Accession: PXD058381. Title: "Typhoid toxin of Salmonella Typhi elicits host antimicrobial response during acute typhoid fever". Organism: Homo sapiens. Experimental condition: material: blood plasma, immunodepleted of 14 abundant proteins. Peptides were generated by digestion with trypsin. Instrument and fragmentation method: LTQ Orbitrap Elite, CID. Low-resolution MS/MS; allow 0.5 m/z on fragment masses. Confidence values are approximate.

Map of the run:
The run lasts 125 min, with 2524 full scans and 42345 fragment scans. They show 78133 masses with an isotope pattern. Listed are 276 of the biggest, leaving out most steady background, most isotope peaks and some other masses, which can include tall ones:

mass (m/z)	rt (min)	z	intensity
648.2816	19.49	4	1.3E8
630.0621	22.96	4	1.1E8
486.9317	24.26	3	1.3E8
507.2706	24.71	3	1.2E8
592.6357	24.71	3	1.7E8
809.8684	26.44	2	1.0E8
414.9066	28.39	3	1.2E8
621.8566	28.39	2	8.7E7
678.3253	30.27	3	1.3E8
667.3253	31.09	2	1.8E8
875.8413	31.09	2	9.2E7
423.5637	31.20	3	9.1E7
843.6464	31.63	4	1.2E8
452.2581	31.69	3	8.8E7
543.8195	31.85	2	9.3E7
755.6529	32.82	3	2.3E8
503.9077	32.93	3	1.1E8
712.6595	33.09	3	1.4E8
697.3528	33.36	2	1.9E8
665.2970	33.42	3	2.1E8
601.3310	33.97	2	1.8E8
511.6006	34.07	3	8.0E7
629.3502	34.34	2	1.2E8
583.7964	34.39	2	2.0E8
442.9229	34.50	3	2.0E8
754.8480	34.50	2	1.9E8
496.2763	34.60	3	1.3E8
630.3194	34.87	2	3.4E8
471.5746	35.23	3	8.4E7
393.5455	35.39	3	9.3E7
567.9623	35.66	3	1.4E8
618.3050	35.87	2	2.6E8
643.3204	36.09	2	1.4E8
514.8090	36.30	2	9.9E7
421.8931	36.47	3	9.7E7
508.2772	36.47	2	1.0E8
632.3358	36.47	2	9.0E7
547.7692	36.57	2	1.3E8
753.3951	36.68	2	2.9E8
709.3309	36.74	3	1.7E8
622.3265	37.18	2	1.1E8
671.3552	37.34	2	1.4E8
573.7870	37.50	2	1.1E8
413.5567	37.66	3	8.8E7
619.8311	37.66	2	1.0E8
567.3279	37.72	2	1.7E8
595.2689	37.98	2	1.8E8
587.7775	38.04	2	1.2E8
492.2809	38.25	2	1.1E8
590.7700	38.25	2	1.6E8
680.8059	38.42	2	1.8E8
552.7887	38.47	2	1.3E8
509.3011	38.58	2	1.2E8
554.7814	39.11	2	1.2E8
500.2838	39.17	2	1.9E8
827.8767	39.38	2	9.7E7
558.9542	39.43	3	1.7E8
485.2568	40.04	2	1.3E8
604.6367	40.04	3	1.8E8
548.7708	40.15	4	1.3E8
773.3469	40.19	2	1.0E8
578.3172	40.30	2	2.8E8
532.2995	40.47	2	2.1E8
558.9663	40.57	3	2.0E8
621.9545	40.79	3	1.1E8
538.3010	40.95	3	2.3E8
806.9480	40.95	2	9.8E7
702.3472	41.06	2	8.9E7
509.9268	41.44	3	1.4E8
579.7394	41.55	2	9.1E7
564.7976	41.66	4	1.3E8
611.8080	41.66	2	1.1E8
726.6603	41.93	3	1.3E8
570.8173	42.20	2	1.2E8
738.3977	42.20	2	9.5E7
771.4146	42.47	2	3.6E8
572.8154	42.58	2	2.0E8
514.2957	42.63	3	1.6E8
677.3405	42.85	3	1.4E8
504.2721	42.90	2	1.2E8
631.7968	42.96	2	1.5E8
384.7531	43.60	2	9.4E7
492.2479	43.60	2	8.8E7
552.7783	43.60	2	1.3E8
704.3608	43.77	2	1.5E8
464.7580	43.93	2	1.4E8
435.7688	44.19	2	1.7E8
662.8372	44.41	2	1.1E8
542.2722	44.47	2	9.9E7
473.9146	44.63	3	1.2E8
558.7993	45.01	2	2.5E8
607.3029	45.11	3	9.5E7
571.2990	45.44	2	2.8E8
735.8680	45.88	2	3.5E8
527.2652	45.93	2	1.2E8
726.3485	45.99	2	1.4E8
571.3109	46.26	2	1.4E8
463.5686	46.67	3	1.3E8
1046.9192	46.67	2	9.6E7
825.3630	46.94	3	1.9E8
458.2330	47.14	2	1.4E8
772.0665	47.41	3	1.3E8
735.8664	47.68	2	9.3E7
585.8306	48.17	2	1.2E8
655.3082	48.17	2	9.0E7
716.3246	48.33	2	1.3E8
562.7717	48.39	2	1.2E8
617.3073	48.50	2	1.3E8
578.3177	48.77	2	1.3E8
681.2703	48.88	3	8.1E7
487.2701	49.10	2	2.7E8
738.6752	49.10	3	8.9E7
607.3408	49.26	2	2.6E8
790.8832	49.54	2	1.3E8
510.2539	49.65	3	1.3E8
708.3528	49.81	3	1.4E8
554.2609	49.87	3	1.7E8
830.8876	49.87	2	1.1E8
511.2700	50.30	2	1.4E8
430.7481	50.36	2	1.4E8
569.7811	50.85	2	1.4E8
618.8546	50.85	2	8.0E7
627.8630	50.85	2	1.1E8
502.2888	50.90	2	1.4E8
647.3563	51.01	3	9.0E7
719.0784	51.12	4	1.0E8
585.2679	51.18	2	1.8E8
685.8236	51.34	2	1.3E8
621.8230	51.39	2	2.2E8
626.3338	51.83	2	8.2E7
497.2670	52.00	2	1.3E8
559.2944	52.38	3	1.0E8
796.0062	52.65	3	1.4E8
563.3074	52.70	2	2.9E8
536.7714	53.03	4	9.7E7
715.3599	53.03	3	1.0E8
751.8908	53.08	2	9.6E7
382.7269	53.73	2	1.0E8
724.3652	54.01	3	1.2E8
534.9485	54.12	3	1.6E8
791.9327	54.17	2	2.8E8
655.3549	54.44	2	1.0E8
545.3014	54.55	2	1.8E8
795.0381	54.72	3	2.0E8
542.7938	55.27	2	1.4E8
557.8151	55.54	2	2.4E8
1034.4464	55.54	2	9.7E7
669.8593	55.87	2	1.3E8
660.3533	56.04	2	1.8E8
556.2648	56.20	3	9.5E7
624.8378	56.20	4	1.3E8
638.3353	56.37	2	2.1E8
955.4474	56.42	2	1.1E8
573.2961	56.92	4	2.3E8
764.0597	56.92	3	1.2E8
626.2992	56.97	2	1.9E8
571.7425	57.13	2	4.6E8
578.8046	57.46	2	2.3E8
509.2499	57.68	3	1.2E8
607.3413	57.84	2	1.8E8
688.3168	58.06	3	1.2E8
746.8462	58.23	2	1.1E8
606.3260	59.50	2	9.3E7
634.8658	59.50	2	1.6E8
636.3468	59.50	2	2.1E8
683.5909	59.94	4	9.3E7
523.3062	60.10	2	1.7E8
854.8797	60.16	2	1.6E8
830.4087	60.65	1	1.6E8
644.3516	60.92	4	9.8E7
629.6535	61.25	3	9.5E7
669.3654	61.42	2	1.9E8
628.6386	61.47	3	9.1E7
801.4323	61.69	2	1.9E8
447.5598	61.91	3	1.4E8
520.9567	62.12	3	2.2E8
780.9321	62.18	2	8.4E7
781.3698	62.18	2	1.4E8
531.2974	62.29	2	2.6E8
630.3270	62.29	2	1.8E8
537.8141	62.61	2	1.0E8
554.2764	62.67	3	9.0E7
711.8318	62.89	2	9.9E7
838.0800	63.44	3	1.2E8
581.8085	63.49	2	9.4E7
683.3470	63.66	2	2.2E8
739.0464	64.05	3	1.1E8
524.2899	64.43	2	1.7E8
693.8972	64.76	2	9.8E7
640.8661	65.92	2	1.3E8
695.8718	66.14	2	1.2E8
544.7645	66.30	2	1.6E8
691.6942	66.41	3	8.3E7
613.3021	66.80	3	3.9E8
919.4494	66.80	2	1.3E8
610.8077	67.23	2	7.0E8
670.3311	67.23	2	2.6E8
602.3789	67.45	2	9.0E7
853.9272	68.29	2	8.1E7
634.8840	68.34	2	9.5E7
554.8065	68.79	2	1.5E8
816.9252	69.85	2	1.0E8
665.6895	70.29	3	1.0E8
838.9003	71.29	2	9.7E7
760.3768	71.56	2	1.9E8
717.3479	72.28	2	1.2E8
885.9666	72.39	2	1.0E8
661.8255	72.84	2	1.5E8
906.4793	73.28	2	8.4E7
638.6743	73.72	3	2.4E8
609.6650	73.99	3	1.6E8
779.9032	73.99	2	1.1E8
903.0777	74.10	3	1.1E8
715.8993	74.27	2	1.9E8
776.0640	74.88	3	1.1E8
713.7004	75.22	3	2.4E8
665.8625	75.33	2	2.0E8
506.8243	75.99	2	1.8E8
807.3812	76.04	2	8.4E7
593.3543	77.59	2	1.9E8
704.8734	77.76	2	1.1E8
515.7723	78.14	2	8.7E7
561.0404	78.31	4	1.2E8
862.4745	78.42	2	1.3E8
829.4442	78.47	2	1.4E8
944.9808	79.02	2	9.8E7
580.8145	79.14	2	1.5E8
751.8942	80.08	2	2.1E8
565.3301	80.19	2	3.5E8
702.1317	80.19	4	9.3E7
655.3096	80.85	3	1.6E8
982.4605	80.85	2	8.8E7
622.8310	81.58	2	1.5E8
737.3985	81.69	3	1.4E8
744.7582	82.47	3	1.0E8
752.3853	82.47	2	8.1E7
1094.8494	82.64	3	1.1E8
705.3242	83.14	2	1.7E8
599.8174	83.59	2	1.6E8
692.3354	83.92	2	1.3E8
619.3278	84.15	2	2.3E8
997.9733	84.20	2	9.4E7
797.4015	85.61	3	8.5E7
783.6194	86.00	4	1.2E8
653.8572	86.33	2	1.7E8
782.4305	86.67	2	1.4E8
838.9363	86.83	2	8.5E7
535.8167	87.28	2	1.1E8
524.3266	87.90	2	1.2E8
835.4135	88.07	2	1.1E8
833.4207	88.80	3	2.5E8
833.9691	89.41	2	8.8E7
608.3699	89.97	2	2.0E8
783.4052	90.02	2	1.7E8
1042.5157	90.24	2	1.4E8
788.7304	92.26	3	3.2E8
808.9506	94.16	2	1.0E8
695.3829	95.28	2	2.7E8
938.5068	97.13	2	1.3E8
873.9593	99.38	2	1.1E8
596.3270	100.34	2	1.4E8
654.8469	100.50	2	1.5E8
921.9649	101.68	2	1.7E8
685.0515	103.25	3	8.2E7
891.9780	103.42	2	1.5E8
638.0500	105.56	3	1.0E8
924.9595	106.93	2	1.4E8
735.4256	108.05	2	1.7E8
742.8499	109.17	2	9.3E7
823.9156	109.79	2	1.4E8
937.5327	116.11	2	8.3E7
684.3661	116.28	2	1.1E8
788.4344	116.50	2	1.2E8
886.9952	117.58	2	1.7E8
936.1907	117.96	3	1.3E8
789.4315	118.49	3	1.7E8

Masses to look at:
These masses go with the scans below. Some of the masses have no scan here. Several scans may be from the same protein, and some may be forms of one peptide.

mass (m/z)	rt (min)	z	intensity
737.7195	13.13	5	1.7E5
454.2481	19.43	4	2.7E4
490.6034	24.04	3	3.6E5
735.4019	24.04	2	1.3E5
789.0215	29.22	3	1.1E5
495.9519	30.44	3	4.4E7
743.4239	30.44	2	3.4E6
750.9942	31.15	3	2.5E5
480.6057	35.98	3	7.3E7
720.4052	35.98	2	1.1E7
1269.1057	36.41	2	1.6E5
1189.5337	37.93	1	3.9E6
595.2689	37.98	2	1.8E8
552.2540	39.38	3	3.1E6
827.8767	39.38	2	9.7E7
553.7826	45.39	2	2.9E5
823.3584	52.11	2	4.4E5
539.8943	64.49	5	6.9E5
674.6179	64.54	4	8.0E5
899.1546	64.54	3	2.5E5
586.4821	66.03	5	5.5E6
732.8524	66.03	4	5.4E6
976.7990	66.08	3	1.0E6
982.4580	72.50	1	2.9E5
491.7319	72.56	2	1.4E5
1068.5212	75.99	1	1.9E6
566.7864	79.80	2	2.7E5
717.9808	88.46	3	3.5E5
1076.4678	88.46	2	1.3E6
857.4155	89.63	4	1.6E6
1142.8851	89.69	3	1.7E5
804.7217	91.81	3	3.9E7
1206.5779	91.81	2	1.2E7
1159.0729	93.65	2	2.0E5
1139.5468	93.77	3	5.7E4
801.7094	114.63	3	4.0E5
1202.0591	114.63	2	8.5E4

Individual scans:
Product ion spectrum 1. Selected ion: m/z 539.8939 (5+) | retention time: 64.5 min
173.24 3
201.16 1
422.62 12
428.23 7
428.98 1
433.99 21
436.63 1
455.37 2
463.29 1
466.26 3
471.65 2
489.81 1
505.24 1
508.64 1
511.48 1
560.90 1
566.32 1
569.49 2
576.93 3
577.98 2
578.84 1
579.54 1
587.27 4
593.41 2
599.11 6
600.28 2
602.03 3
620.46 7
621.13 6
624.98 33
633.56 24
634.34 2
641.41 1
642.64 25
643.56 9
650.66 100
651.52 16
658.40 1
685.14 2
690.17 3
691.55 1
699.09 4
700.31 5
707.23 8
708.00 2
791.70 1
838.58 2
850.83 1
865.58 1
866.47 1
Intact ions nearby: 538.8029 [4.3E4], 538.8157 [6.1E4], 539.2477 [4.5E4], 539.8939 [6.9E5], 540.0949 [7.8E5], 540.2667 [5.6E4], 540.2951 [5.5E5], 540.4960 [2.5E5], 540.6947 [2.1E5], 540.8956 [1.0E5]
Assigned peaks: 602.03 is y10²⁺, 650.66 is y11²⁺, 433.99 is y11³⁺, 707.23 is y12²⁺, 642.64 is b11²⁺, 699.09 is b12²⁺, 633.56 is b11-H2O²⁺, 173.24 is a2
Peptide matches:
1. SITC(cam)IHGVWTQLPQC(cam)VAIDKLKK (90%)

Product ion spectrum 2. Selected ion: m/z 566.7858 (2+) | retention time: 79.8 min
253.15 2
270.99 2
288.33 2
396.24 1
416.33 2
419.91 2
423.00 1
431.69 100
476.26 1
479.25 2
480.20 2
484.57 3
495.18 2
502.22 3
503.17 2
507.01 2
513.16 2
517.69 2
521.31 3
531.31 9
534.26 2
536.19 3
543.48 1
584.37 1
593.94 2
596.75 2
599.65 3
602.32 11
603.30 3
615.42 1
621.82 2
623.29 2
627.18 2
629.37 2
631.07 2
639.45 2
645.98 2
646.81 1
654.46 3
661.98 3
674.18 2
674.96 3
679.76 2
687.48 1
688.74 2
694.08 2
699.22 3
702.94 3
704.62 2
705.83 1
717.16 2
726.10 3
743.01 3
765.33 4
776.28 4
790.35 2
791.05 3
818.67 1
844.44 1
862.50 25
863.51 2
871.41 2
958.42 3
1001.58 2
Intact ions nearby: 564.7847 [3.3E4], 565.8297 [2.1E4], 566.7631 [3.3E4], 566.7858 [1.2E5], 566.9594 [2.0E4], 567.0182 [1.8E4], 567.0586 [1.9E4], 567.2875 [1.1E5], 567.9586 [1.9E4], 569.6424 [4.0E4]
Assigned peaks: 288.33 is y2, 416.33 is y3, 531.31 is y4, 765.33 is y6, 862.50 is y7, 431.69 is y7²⁺, 958.42 is b8, 253.15 is b2-H2O, 699.22 is b6-H2O, 602.32 is y5 or b5, 863.51 is y7 isotope
Peptide matches:
1. (fo)-LEPYADQLR (85%)

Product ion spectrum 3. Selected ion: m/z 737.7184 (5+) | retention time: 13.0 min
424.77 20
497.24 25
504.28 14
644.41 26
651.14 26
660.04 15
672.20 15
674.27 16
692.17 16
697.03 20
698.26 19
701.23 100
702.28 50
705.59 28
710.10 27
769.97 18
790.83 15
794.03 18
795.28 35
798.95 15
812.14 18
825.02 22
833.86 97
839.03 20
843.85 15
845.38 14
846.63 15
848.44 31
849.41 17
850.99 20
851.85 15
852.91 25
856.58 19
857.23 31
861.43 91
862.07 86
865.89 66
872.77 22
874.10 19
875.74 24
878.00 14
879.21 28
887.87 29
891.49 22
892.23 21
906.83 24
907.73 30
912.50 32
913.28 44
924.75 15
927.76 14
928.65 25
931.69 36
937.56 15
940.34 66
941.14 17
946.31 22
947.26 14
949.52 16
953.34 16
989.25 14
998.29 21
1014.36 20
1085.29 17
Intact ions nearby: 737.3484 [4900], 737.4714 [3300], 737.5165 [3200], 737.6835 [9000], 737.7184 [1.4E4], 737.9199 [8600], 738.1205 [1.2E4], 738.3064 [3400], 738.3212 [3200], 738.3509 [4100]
Assigned peaks: 497.24 is y4, 644.41 is y5, 701.23 is y6, 848.44 is y7, 949.52 is y8, 998.29 is y19²⁺, 1085.29 is y21²⁺, 874.10 is b18²⁺, 912.50 is b28³⁺, 702.28 is y6 isotope, 849.41 is y7 isotope
Peptide matches:
1. SHQSSYGQHGSGSSQSSGYGQHGSSSGQTFGFGQHR as its M+1 isotope (55%)
2. SHQSSYGQ(deam)HGSGSSQSSGYGQHGSSSGQTFGFGQHR (10%)
3. SHQSSYGQHGSGSSQ(deam)SSGYGQHGSSSGQTFGFGQHR (10%)
4. SHQ(deam)SSYGQHGSGSSQSSGYGQHGSSSGQTFGFGQHR (5%)

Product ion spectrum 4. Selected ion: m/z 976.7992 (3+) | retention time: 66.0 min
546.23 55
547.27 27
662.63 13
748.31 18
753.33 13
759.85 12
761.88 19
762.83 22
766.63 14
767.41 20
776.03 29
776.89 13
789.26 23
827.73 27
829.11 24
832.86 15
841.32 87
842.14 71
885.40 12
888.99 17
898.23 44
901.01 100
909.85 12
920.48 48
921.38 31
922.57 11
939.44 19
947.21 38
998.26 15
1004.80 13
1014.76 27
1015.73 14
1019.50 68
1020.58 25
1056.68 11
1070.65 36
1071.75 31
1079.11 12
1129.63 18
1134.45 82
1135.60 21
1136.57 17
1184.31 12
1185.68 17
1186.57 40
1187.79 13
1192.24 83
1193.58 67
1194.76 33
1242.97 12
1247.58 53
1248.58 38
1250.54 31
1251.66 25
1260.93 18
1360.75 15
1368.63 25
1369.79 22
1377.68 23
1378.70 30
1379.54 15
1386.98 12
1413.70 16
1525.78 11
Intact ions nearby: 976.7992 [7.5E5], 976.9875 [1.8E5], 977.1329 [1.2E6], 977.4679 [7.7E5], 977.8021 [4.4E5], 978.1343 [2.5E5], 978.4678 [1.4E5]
Assigned peaks: 546.23 is y4, 789.26 is y6, 920.48 is y7, 1019.50 is y8, 1134.45 is y9, 1247.58 is y10, 1378.70 is y11, 1129.63 is y18²⁺, 1250.54 is y20²⁺, 901.01 is y22³⁺, 939.44 is y23³⁺, 1056.68 is b9, 1413.70 is b12, 776.03 is b13²⁺, 841.32 is b14²⁺, 898.23 is b15²⁺, 1070.65 is b18²⁺, 1192.24 is b20²⁺, 1260.93 is b21²⁺, 1377.68 is b23²⁺, 888.99 is b15-H2O²⁺, 1368.63 is b23-H2O²⁺, 921.38 is y7 isotope, 1020.58 is y8 isotope, 1135.60 is y9 isotope, 1248.58 is y10 isotope, 1379.54 is y11 isotope
Peptide matches:
1. IDSLLENDRQQTHMLDVMQDHFSR (99%)

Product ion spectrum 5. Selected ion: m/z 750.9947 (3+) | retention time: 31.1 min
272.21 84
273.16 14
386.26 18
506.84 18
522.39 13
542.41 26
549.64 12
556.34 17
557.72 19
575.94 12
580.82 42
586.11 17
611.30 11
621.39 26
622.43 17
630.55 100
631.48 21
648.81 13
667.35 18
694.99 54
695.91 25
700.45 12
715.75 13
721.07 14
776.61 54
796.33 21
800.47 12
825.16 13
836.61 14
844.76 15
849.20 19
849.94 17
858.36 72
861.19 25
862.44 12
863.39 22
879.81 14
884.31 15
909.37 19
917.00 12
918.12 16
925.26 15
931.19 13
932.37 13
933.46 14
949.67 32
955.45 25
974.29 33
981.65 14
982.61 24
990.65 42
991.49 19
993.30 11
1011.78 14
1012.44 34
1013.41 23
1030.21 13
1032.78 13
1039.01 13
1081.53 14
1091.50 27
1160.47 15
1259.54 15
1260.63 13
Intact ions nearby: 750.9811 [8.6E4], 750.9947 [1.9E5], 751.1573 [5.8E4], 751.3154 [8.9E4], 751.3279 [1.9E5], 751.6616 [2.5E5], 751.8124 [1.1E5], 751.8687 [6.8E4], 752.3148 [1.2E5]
Assigned peaks: 272.21 is y2, 386.26 is y3, 700.45 is y5, 863.39 is y6, 1091.50 is y8, 1011.78 is y16²⁺, 1160.47 is b10, 580.82 is b10²⁺, 1259.54 is b11, 630.55 is b11²⁺, 694.99 is b12²⁺, 776.61 is b13²⁺, 858.36 is b14²⁺, 933.46 is b15²⁺, 990.65 is b16²⁺, 1039.01 is b17²⁺, 522.39 is b9-H2O²⁺, 621.39 is b11-H2O²⁺, 981.65 is b16-H2O²⁺, 1260.63 is b11 isotope
Peptide matches:
1. TKEEYGHSEVVEYYC(triox)NPR (85%)

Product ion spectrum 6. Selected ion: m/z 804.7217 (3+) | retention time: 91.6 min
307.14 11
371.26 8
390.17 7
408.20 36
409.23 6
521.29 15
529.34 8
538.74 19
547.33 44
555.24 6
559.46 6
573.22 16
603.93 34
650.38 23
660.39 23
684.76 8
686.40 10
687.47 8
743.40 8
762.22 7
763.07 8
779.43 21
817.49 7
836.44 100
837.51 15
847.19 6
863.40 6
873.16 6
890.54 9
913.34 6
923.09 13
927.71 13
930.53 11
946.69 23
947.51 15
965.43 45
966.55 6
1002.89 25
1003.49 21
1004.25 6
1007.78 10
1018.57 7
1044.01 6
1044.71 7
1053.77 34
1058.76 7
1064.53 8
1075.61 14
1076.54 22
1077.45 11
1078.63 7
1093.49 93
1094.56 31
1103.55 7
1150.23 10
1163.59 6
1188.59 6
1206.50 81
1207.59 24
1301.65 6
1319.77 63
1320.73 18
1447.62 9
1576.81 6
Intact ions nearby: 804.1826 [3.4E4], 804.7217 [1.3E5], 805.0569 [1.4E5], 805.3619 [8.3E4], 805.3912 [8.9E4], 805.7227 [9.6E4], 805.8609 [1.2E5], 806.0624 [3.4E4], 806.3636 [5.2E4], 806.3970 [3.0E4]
Assigned peaks: 307.14 is y2, 408.20 is y3, 521.29 is y4, 650.38 is y5, 779.43 is y6, 836.44 is y7, 965.43 is y8, 863.40 is y14²⁺, 927.71 is y15²⁺, 1007.78 is y16²⁺, 559.46 is b5, 930.53 is b8, 1447.62 is b12, 1576.81 is b13, 817.49 is b14²⁺, 946.69 is b16²⁺, 1002.89 is b17²⁺, 1053.77 is b18²⁺, 913.34 is b8-NH3, 873.16 is b15-H2O²⁺, 1044.71 is b18-H2O²⁺, 371.26 is a4, 547.33 is y9²⁺ or b9²⁺, 603.93 is y10²⁺ or b10²⁺, 660.39 is y11²⁺ or b11²⁺, 1076.54 is b9-NH3 or y9-NH3, 1093.49 is y9 or b9, 1206.50 is y10 or b10, 1319.77 is b11 or y11, 409.23 is y3 isotope, 837.51 is y7 isotope, 966.55 is y8 isotope
Peptide matches:
1. VSVLC(cam)QENYLIQEGEEITC(cam)K (99%)

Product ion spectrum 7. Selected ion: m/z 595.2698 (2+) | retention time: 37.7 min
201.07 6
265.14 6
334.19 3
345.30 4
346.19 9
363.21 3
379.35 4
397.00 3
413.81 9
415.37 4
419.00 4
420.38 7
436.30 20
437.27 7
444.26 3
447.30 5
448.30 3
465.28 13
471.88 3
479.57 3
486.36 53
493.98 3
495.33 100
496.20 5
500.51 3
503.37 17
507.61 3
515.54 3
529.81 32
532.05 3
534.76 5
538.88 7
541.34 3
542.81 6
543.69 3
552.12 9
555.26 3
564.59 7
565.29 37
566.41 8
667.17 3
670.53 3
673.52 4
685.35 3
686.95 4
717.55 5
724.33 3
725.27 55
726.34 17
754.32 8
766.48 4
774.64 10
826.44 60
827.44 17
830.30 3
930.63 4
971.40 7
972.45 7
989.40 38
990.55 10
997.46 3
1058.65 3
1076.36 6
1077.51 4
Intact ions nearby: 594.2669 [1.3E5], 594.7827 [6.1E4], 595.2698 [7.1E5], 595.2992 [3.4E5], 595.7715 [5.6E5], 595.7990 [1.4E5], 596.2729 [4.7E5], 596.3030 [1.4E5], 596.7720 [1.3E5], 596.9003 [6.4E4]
Assigned peaks: 379.35 is y3, 436.30 is y4, 565.29 is y5, 725.27 is y6, 363.21 is y6²⁺, 826.44 is y7, 413.81 is y7²⁺, 989.40 is y8, 495.33 is y8²⁺, 1076.36 is y9, 538.88 is y9²⁺, 201.07 is b2, 465.28 is b4, 754.32 is b6, 971.40 is y8-H2O, 972.45 is y8-NH3, 486.36 is y8-H2O²⁺, 529.81 is y9-H2O²⁺, 346.19 is b3-H2O, 447.30 is b4-H2O, 997.46 is b9-H2O, 566.41 is y5 isotope, 726.34 is y6 isotope, 827.44 is y7 isotope, 990.55 is y8 isotope, 1077.51 is y9 isotope
Peptide matches:
1. LSYTC(cam)EGGFR (99%)

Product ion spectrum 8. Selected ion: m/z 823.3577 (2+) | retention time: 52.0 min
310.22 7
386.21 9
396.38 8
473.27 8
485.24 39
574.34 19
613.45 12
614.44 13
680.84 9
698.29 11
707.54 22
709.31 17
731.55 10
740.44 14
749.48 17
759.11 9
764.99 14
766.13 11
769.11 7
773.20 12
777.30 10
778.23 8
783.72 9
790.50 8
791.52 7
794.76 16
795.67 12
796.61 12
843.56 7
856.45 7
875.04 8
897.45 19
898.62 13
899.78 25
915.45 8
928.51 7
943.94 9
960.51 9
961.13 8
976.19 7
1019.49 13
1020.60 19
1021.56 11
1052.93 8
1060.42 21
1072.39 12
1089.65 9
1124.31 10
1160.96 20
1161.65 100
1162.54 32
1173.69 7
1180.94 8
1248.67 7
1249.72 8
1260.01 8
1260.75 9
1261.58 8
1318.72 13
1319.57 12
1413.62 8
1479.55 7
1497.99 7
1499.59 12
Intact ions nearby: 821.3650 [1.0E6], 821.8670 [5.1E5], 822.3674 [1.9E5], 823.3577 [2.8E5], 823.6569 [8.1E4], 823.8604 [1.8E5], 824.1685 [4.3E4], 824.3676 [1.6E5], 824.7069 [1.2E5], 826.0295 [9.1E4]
Assigned peaks: 310.22 is y2, 473.27 is y3, 574.34 is y4, 897.45 is y7, 1060.42 is y8, 1161.65 is y9, 1260.75 is y10, 386.21 is b4, 485.24 is b5, 749.48 is b7, 1072.39 is b10, 1173.69 is b11, 1499.59 is b13, 1318.72 is b12-H2O, 898.62 is y7 isotope, 1162.54 is y9 isotope, 1261.58 is y10 isotope
Peptide matches:
1. AGEQVTYTC(triox)ATYYK (85%)

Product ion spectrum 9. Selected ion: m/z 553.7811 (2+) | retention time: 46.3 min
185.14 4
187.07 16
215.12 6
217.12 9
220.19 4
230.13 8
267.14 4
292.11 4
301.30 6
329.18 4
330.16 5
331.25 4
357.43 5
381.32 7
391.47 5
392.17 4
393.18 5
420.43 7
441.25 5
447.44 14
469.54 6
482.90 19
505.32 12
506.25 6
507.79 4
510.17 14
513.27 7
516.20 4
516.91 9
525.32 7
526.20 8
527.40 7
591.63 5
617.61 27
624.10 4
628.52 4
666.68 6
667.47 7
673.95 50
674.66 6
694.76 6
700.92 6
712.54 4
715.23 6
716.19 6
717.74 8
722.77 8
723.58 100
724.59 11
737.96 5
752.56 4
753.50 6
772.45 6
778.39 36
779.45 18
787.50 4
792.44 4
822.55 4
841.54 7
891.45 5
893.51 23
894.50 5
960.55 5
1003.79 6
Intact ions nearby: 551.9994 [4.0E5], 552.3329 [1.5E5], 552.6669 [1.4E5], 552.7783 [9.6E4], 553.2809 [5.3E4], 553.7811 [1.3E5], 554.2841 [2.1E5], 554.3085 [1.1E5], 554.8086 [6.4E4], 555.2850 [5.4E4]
Assigned peaks: 392.17 is y4, 505.32 is y5, 778.39 is y7, 329.18 is b4, 715.23 is b7, 960.55 is b10, 841.54 is b9-H2O, 779.45 is y7 isotope
Peptide matches:
1. DGGVC(cam)LLSGTK (65%)

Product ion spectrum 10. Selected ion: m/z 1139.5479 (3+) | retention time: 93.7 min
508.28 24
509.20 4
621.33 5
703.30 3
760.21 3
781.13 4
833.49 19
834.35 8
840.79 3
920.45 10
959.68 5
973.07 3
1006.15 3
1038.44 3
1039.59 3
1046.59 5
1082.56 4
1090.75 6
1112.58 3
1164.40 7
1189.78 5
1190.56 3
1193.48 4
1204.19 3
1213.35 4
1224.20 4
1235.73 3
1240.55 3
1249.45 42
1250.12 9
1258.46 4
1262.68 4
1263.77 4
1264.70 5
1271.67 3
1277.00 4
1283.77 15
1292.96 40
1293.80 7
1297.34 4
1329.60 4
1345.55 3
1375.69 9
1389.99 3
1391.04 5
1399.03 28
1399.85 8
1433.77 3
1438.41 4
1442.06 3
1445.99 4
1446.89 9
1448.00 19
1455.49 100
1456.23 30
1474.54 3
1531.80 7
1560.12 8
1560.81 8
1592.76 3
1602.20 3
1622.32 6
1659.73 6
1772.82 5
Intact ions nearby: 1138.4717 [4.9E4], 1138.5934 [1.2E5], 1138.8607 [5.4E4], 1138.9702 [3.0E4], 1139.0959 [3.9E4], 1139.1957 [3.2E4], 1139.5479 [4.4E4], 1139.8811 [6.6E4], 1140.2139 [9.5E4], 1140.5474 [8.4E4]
Assigned peaks: 508.28 is y4, 621.33 is y5, 833.49 is y7, 920.45 is y8, 1297.34 is y23²⁺, 1448.00 is y26²⁺, 1038.44 is b9, 1249.45 is b22²⁺, 1292.96 is b23²⁺, 1455.49 is b26²⁺, 1560.12 is b28²⁺, 1283.77 is b23-H2O²⁺, 1399.03 is b25²⁺ or y25²⁺, 509.20 is y4 isotope, 834.35 is y7 isotope
Peptide matches:
1. FSC(cam)KPGFTIVGPNSVQC(cam)YHFGLSPDLPIC(triox)K (30%)

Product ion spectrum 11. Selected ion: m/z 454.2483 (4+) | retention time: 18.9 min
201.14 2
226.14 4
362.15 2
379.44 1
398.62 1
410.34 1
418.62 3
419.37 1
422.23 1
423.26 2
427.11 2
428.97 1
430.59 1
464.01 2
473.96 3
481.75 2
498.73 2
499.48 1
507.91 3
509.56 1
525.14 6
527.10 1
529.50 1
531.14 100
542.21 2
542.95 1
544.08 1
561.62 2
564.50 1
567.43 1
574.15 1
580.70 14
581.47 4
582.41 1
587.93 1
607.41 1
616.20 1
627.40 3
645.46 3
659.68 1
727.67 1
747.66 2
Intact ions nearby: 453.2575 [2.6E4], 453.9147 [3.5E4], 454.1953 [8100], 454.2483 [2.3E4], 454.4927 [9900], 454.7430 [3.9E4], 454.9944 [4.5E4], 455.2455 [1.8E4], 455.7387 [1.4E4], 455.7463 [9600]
Assigned peaks: 531.14 is y4 or y9²⁺, 580.70 is y10²⁺ or y15-H2O³⁺
Peptide matches:
1. GLRQQAVMAISQELNR (90%)

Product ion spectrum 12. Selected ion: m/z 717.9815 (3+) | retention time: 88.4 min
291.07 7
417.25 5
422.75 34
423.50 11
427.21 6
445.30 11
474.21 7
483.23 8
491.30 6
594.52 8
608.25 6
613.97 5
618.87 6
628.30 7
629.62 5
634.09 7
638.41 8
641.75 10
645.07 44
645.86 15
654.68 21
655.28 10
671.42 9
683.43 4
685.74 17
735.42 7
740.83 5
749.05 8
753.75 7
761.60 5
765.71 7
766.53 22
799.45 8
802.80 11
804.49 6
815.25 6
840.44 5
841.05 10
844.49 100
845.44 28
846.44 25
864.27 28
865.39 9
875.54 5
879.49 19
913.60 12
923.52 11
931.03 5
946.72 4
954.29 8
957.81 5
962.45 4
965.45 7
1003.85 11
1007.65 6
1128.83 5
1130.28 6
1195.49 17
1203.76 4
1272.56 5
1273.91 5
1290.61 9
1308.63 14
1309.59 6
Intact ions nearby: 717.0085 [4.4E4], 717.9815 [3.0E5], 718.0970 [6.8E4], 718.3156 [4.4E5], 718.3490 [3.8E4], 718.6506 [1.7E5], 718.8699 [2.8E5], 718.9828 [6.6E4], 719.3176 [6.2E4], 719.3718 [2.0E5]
Assigned peaks: 474.21 is y4, 844.49 is y7, 422.75 is y7²⁺, 594.52 is y10²⁺, 645.07 is y11²⁺, 766.53 is y13²⁺, 864.27 is b7, 965.45 is b8, 1195.49 is b10, 1308.63 is b11, 654.68 is b11²⁺, 954.29 is b16²⁺, 1290.61 is b11-H2O, 845.44 is y7 isotope, 865.39 is b7 isotope, 1309.59 is b11 isotope
Peptide matches:
1. EC(cam)DTDGWTN(deam)DIPIC(cam)EVVK (85%)

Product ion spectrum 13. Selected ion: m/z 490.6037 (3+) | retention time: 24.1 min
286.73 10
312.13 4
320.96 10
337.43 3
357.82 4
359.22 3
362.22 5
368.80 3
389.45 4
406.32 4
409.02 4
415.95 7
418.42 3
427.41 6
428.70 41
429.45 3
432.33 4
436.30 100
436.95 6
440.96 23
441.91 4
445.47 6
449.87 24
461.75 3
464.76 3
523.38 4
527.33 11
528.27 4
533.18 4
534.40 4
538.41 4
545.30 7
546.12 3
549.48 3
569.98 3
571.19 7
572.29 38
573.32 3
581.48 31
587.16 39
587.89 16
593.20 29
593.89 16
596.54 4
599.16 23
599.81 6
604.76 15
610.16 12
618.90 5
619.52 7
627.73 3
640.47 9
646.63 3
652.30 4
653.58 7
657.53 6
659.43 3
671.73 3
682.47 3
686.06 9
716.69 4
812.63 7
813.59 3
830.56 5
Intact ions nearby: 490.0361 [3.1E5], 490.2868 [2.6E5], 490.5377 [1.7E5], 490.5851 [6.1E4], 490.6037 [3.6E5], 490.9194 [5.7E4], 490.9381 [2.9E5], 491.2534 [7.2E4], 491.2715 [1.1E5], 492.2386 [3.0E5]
Assigned peaks: 362.22 is y3, 572.29 is y5, 286.73 is y5²⁺, 659.43 is y6, 830.56 is y8, 527.33 is b5, 640.47 is b6, 320.96 is b6²⁺, 449.87 is b9²⁺, 440.96 is b9-H2O²⁺, 528.27 is b5 isotope, 573.32 is y5 isotope
Peptide matches:
1. KSPDVINGSPISQK (99%)

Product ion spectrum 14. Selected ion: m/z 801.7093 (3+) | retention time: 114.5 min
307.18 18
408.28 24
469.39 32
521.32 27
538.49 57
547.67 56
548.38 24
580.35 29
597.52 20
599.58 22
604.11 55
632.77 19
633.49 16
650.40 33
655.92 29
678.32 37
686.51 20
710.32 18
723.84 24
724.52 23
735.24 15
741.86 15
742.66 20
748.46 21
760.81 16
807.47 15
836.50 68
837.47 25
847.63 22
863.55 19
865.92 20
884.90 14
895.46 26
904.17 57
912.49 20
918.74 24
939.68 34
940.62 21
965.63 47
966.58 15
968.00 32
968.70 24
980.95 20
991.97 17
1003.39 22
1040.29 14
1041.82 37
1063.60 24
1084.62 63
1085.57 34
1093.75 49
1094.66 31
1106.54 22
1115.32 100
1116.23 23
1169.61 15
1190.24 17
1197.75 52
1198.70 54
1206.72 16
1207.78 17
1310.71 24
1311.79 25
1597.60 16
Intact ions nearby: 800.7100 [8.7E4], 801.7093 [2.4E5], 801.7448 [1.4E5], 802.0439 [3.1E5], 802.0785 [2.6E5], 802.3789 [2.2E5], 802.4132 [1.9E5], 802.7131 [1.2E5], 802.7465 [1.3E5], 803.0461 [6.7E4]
Relative to scan 6, this peptide measures about 9.04 Da lighter. Recurring here: scan 6's y2, y3, y4, y5, y7, y8 and y14²⁺. Moved by the same mass, divided by the ion's charge: that scan's y16²⁺ to 1003.39.
Assigned peaks: 307.18 is y2, 408.28 is y3, 521.32 is y4, 650.40 is y5, 836.50 is y7, 965.63 is y8, 1093.75 is y9, 547.67 is y9²⁺, 1206.72 is y10, 604.11 is y10²⁺, 741.86 is y12²⁺, 863.55 is y14²⁺, 1003.39 is y16²⁺, 678.32 is b6, 807.47 is b7, 1084.62 is b9, 1197.75 is b10, 599.58 is b10²⁺, 1310.71 is b11, 655.92 is b11²⁺, 633.49 is y5-NH3, 918.74 is y15-H2O²⁺, 1040.29 is b18-H2O²⁺, 837.47 is y7 isotope, 966.58 is y8 isotope, 1085.57 is b9 isotope, 1094.66 is y9 isotope
Peptide matches:
1. VSVLC(triox)QENYLIQEGEEITC(cam)K (85%)

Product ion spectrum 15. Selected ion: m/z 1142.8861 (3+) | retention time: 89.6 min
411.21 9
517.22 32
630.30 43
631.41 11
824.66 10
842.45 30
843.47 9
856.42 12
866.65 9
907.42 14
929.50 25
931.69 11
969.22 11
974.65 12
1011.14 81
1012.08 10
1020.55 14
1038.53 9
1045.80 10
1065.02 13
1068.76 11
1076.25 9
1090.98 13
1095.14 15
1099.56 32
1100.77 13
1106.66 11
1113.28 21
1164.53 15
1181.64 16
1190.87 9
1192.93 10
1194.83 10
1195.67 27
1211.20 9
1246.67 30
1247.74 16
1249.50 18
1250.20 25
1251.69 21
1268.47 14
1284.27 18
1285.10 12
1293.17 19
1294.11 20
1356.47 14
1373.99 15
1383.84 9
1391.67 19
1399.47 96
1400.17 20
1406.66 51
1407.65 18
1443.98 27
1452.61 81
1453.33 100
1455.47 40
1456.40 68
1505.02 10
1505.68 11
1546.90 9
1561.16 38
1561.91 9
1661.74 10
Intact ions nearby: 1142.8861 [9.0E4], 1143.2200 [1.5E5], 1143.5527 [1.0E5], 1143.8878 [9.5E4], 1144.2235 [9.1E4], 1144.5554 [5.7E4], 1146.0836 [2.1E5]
Assigned peaks: 517.22 is y4, 630.30 is y5, 842.45 is y7, 929.50 is y8, 1099.56 is y10, 1246.67 is y11, 1383.84 is y12, 1546.90 is y13, 1011.14 is y17²⁺, 1068.76 is y18²⁺, 1251.69 is y22²⁺, 1452.61 is y26²⁺, 1065.02 is y28³⁺, 1038.53 is b9, 1406.66 is b13, 1090.98 is b19²⁺, 1164.53 is b20²⁺, 1192.93 is b21²⁺, 1249.50 is b22²⁺, 1399.47 is b25²⁺, 1455.47 is b26²⁺, 1561.16 is b28²⁺, 907.42 is b8-H2O, 1020.55 is b9-H2O, 1284.27 is b23-H2O²⁺, 1293.17 is b23²⁺ or y23-H2O²⁺, 631.41 is y5 isotope, 843.47 is y7 isotope, 1247.74 is y11 isotope, 1407.65 is b13 isotope
Peptide matches:
1. FSC(cam)KPGFTIVGPN(deam)SVQC(cam)YHFGLSPDLPIC(cam)K (90%)

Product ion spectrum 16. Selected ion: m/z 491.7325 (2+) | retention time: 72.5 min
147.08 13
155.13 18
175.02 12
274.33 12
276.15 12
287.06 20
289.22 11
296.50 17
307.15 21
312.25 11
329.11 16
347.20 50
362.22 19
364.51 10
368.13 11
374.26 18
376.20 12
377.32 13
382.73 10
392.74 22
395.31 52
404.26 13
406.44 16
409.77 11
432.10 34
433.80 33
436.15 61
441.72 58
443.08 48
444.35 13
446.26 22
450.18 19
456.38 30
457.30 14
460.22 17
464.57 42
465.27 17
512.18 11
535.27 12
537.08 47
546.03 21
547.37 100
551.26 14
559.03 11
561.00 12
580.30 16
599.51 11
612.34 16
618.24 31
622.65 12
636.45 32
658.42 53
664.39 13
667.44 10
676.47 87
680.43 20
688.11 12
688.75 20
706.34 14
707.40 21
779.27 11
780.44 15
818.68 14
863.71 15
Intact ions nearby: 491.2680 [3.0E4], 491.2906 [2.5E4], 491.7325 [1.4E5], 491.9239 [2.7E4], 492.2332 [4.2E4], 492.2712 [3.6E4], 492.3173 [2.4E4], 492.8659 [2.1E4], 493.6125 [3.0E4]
Assigned peaks: 147.08 is y1, 276.15 is y2, 347.20 is y3, 446.26 is y4, 547.37 is y5, 274.33 is y5²⁺, 676.47 is y6, 404.26 is y7²⁺, 307.15 is b2, 436.15 is b3, 636.45 is b5, 707.40 is b6, 289.22 is b2-H2O
Peptide matches:
1. (fo)-FMETVAEK (90%)

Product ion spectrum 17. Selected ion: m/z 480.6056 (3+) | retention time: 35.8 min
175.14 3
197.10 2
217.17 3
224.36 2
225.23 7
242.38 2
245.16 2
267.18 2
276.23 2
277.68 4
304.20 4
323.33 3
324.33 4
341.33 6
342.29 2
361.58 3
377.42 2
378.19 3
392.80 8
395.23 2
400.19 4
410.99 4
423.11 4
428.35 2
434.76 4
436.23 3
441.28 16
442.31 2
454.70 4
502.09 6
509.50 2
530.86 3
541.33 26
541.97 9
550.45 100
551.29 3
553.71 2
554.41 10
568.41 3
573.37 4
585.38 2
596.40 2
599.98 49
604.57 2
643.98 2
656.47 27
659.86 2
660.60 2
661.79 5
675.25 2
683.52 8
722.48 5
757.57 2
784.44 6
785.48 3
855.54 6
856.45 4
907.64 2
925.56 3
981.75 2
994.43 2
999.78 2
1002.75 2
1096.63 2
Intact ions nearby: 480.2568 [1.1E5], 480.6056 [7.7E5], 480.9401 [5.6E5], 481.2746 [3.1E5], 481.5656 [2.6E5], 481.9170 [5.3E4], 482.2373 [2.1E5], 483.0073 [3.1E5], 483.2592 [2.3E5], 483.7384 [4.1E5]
Assigned peaks: 175.14 is y1, 304.20 is y2, 441.28 is y3, 554.41 is y4, 277.68 is y4²⁺, 683.52 is y5, 784.44 is y6, 392.80 is y6²⁺, 855.54 is y7, 428.35 is y7²⁺, 550.45 is y9²⁺, 599.98 is y10²⁺, 341.33 is b3, 757.57 is b7, 541.33 is y9-H2O²⁺, 225.23 is b2-NH3, 323.33 is b3-H2O, 324.33 is b3-NH3, 568.41 is b5-NH3, 656.47 is b6 or y11²⁺, 442.31 is y3 isotope, 785.48 is y6 isotope, 856.45 is y7 isotope
Peptide matches:
1. KLVPFATELHER (99%)

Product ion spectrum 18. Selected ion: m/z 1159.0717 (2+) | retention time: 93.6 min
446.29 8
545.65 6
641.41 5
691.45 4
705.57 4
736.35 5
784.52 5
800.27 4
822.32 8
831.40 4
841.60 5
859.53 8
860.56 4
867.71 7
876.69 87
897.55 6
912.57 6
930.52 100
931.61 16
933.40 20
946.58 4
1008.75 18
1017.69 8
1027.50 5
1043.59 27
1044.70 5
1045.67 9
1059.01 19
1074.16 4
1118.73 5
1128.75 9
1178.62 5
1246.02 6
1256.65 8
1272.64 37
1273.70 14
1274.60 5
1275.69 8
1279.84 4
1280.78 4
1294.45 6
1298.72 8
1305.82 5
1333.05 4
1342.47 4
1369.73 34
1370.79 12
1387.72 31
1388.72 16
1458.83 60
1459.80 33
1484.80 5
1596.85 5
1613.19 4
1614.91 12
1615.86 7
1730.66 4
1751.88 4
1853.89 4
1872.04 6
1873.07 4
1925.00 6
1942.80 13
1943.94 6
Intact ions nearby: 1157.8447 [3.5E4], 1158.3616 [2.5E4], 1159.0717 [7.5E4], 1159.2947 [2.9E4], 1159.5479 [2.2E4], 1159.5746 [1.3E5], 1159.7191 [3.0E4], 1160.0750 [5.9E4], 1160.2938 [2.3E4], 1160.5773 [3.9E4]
Assigned peaks: 446.29 is y4, 705.57 is y6, 930.52 is y8, 1043.59 is y9, 1272.64 is y11, 1458.83 is y12, 1614.91 is y14, 1751.88 is y15, 876.69 is y15²⁺, 933.40 is y16²⁺, 1008.75 is y17²⁺, 1059.01 is y18²⁺, 859.53 is b8, 1045.67 is b9, 1274.60 is b11, 1387.72 is b12, 1484.80 is b13, 1872.04 is b16, 1942.80 is b17, 912.57 is y8-H2O, 1596.85 is y14-H2O, 1027.50 is b9-H2O, 1256.65 is b11-H2O, 1369.73 is b12-H2O, 1853.89 is b16-H2O, 1925.00 is b17-H2O, 831.40 is a8, 860.56 is b8 isotope, 931.61 is y8 isotope, 1044.70 is y9 isotope, 1273.70 is y11 isotope, 1370.79 is b12-H2O isotope, 1388.72 is b12 isotope, 1459.80 is y12 isotope, 1615.86 is y14 isotope, 1873.07 is b16 isotope, 1943.94 is b17 isotope
Peptide matches:
1. SITC(triox)IHGVWTQLPQC(cam)VAIDK (90%)

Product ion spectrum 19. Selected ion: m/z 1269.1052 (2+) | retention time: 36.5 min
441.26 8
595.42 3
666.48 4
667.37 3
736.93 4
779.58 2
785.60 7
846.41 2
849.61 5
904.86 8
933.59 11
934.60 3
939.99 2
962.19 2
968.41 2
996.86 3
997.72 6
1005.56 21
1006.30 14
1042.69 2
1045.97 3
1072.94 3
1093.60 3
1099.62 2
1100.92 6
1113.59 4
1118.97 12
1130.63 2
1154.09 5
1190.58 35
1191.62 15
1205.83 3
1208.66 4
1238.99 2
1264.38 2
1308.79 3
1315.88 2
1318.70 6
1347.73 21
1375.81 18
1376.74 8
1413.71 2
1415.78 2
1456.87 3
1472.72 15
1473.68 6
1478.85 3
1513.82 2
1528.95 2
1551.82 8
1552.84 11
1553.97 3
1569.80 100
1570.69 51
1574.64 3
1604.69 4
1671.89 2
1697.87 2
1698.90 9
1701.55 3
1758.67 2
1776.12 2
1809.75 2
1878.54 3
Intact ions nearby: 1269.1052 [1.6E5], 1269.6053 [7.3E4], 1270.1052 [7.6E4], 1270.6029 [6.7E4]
Assigned peaks: 595.42 is y4, 666.48 is y5, 933.59 is y8, 1093.60 is y9, 1190.58 is y10, 1318.70 is y11, 1375.81 is y12, 1472.72 is y13, 736.93 is y13²⁺, 1569.80 is y14, 785.60 is y14²⁺, 1697.87 is y15, 849.61 is y15²⁺, 1005.56 is y18²⁺, 1118.97 is y20²⁺, 1154.09 is y21²⁺, 968.41 is b9, 1347.73 is b13, 1604.69 is b15, 1551.82 is y14-H2O, 1552.84 is y14-NH3, 934.60 is y8 isotope, 1191.62 is y10 isotope, 1376.74 is y12 isotope, 1473.68 is y13 isotope, 1553.97 is y14-NH3 isotope, 1570.69 is y14 isotope
Peptide matches:
1. C(pyrocam)SAPEPSQKPPGKPC(cam)PGLAYEQR (75%)

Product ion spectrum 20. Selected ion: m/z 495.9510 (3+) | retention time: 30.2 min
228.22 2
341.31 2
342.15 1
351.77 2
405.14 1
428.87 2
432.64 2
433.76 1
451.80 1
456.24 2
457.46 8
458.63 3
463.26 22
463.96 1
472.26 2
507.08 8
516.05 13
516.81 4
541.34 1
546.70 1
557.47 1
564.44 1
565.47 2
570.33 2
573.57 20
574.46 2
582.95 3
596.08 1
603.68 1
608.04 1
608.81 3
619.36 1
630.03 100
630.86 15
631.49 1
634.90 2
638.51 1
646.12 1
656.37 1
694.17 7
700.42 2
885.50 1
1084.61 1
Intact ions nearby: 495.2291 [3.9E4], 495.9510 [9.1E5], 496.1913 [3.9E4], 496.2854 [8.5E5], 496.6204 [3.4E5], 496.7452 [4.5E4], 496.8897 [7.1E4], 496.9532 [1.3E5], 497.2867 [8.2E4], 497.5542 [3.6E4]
Assigned peaks: 351.77 is y5²⁺, 516.05 is y8²⁺, 630.03 is y10²⁺, 694.17 is y11²⁺, 463.26 is y11³⁺, 341.31 is b3, 456.24 is b4, 573.57 is y9²⁺ or y4
Peptide matches:
1. VKIDQTVEELRR (90%)

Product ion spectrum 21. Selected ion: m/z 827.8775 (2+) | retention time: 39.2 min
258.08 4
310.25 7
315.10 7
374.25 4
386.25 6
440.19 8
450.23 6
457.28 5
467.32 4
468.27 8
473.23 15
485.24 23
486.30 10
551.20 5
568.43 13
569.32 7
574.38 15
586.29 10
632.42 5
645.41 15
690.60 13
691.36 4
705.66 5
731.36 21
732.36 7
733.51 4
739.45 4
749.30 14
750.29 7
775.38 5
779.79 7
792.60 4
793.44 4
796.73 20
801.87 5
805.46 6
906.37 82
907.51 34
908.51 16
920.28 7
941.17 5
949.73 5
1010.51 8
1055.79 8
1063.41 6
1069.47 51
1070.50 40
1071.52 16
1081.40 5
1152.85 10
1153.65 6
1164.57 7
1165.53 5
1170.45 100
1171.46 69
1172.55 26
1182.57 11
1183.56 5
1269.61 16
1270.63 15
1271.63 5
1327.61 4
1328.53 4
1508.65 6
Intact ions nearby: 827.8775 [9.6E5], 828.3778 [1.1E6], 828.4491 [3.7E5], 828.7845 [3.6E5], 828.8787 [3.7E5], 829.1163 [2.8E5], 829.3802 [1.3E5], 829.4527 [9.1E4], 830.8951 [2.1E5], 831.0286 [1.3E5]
Relative to scan 8, this peptide measures about 9.04 Da heavier. Recurring here: that scan's b4, b5, b7, y2, y3 and y4. Moved by the same mass: scan 8's b10 to 1081.40, b11 to 1182.57, y7 to 906.37, y8 to 1069.47, y9 to 1170.45.
Assigned peaks: 310.25 is y2, 473.23 is y3, 574.38 is y4, 645.41 is y5, 805.46 is y6, 906.37 is y7, 1069.47 is y8, 1170.45 is y9, 1269.61 is y10, 792.60 is y13²⁺, 258.08 is b3, 386.25 is b4, 485.24 is b5, 586.29 is b6, 749.30 is b7, 1010.51 is b9, 1081.40 is b10, 1182.57 is b11, 690.60 is y11-H2O²⁺, 467.32 is b5-H2O, 468.27 is b5-NH3, 568.43 is b6-H2O, 731.36 is b7-H2O, 1063.41 is b10-H2O, 1164.57 is b11-H2O, 1327.61 is b12-H2O, 457.28 is a5, 486.30 is b5 isotope, 750.29 is b7 isotope, 907.51 is y7 isotope, 1070.50 is y8 isotope, 1171.46 is y9 isotope, 1183.56 is b11 isotope, 1270.63 is y10 isotope
Peptide matches:
1. AGEQVTYTC(cam)ATYYK (99%)

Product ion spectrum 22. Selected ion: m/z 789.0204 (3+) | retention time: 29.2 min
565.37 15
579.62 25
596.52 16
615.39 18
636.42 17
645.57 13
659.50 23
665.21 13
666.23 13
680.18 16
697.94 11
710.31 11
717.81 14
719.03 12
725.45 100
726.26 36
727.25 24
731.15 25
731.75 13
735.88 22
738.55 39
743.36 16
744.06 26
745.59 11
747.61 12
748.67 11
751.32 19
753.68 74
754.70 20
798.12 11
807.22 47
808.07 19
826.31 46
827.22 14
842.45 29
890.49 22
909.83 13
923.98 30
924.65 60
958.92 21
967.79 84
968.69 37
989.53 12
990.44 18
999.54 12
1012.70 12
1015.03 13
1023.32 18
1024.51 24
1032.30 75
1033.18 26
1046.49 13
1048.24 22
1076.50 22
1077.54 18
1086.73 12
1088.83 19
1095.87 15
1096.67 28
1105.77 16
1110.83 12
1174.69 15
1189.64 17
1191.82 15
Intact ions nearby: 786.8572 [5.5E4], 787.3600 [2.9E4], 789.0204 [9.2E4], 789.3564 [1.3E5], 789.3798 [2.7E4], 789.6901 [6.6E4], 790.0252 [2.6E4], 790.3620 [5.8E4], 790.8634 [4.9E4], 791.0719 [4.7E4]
Relative to scan 7, the neutral mass is about 1175.51 Da heavier. Shared peaks include that scan's y5, y6, y7, y8 and y9.
Assigned peaks: 565.37 is y5, 725.45 is y6, 826.31 is y7, 989.53 is y8, 1076.50 is y9, 1189.64 is y10, 659.50 is y11²⁺, 738.55 is y13²⁺, 807.22 is y14²⁺, 842.45 is y15²⁺, 923.98 is y16²⁺, 967.79 is y17²⁺, 1032.30 is y18²⁺, 890.49 is b8, 645.57 is b12²⁺ or y17³⁺, 726.26 is y6 isotope, 827.22 is y7 isotope, 1077.54 is y9 isotope
Peptide matches:
1. SSQESYAHGTKLSYTC(cam)EGGFR (99%)

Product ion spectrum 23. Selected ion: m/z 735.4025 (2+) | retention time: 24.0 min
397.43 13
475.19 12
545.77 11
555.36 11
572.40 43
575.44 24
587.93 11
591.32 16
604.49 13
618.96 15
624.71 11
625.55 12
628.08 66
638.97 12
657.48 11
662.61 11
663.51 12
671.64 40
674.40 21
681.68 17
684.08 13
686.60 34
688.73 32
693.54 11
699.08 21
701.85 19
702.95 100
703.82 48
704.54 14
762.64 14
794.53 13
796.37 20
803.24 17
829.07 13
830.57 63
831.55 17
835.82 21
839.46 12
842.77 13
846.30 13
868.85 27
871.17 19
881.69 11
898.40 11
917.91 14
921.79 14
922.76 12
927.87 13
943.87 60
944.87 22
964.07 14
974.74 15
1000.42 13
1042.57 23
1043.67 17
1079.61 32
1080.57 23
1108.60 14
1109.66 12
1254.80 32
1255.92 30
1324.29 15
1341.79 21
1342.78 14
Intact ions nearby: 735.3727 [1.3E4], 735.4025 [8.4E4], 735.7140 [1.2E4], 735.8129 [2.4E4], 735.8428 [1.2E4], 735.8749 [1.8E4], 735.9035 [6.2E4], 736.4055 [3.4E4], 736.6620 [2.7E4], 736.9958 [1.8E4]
Assigned peaks: 572.40 is y5, 830.57 is y8, 1042.57 is y10, 1254.80 is y12, 628.08 is y12²⁺, 1341.79 is y13, 671.64 is y13²⁺, 1108.60 is b11, 794.53 is b8-NH3, 662.61 is b13²⁺ or y13-H2O²⁺, 831.55 is y8 isotope, 1043.67 is y10 isotope, 1109.66 is b11 isotope, 1255.92 is y12 isotope, 1342.78 is y13 isotope
Peptide matches:
1. KSPDVINGSPISQK (99%)

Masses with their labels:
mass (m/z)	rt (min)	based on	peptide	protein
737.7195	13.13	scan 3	SHQSSYGQHGSGSSQSSGYGQHGSSSGQTFGFGQHR as its M+1 isotope (uncertain)	FLG2, a contaminant, if the peptide is right
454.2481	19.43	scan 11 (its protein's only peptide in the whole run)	GLRQQAVMAISQELNR	STAR (rests on one peptide)
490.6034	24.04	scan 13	KSPDVINGSPISQK	CFH
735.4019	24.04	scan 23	KSPDVINGSPISQK	CFH
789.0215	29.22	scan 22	SSQESYAHGTKLSYTC(cam)EGGFR	CFH
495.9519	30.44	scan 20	VKIDQTVEELRR	APOA4
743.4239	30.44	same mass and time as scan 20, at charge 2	VKIDQTVEELRR	APOA4
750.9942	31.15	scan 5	TKEEYGHSEVVEYYC(triox)NPR	CFH
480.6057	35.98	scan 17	KLVPFATELHER	APOA4
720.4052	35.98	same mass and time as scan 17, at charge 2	KLVPFATELHER	APOA4
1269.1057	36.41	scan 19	C(pyrocam)SAPEPSQKPPGKPC(cam)PGLAYEQR (uncertain)	CFP, if the peptide is right
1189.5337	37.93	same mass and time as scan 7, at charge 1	LSYTC(cam)EGGFR	CFH
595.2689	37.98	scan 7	LSYTC(cam)EGGFR	CFH
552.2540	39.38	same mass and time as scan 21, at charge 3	AGEQVTYTC(cam)ATYYK	CFH
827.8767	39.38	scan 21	AGEQVTYTC(cam)ATYYK	CFH
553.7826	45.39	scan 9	DGGVC(cam)LLSGTK (uncertain)	IGF2R, if the peptide is right
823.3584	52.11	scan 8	AGEQVTYTC(triox)ATYYK	CFH
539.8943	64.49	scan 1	SITC(cam)IHGVWTQLPQC(cam)VAIDKLKK	CFH
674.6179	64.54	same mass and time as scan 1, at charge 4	SITC(cam)IHGVWTQLPQC(cam)VAIDKLKK	CFH
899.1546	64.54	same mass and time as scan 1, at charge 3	SITC(cam)IHGVWTQLPQC(cam)VAIDKLKK	CFH
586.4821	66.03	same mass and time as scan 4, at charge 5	IDSLLENDRQQTHMLDVMQDHFSR	CLU
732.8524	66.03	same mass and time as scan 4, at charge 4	IDSLLENDRQQTHMLDVMQDHFSR	CLU
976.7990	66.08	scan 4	IDSLLENDRQQTHMLDVMQDHFSR	CLU
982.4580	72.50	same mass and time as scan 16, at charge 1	(fo)-FMETVAEK	CLU
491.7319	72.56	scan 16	(fo)-FMETVAEK	CLU
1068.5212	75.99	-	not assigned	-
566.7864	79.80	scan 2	(fo)-LEPYADQLR	APOA4
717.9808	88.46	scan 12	EC(cam)DTDGWTN(deam)DIPIC(cam)EVVK	CFH
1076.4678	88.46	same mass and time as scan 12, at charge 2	EC(cam)DTDGWTN(deam)DIPIC(cam)EVVK	CFH
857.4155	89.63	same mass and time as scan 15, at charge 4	FSC(cam)KPGFTIVGPN(deam)SVQC(cam)YHFGLSPDLPIC(cam)K	CFH
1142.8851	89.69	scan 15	FSC(cam)KPGFTIVGPN(deam)SVQC(cam)YHFGLSPDLPIC(cam)K	CFH
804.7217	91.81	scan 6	VSVLC(cam)QENYLIQEGEEITC(cam)K	CFH
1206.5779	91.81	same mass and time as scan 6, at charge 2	VSVLC(cam)QENYLIQEGEEITC(cam)K	CFH
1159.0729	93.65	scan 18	SITC(triox)IHGVWTQLPQC(cam)VAIDK	CFH
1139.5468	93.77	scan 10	FSC(cam)KPGFTIVGPNSVQC(cam)YHFGLSPDLPIC(triox)K (only a guess)	CFH, if the peptide is right
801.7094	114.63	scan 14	VSVLC(triox)QENYLIQEGEEITC(cam)K	CFH
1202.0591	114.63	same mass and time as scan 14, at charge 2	VSVLC(triox)QENYLIQEGEEITC(cam)K	CFH

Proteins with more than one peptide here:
- Scans 1, 5, 6, 7, 8, 12, 13, 14, 15, 18, 21, 22 and 23: 10 peptides of Complement factor H (CFH, P08603). These scans cover residues 128-145, 211-224, 595-624, 645-662, 730-752, 835-854, 886-906 and 1010-1023 of its 1231 residues. Scan 10 may belong here too.
- Scans 2, 17 and 20: 3 peptides of Apolipoprotein A-IV (APOA4, P06727). These scans cover residues 79-90, 135-143 and 210-221 of its 396 residues.
- Scans 4 and 16: 2 peptides of Clusterin (CLU, P10909). These scans cover residues 159-182 and 430-437 of its 449 residues.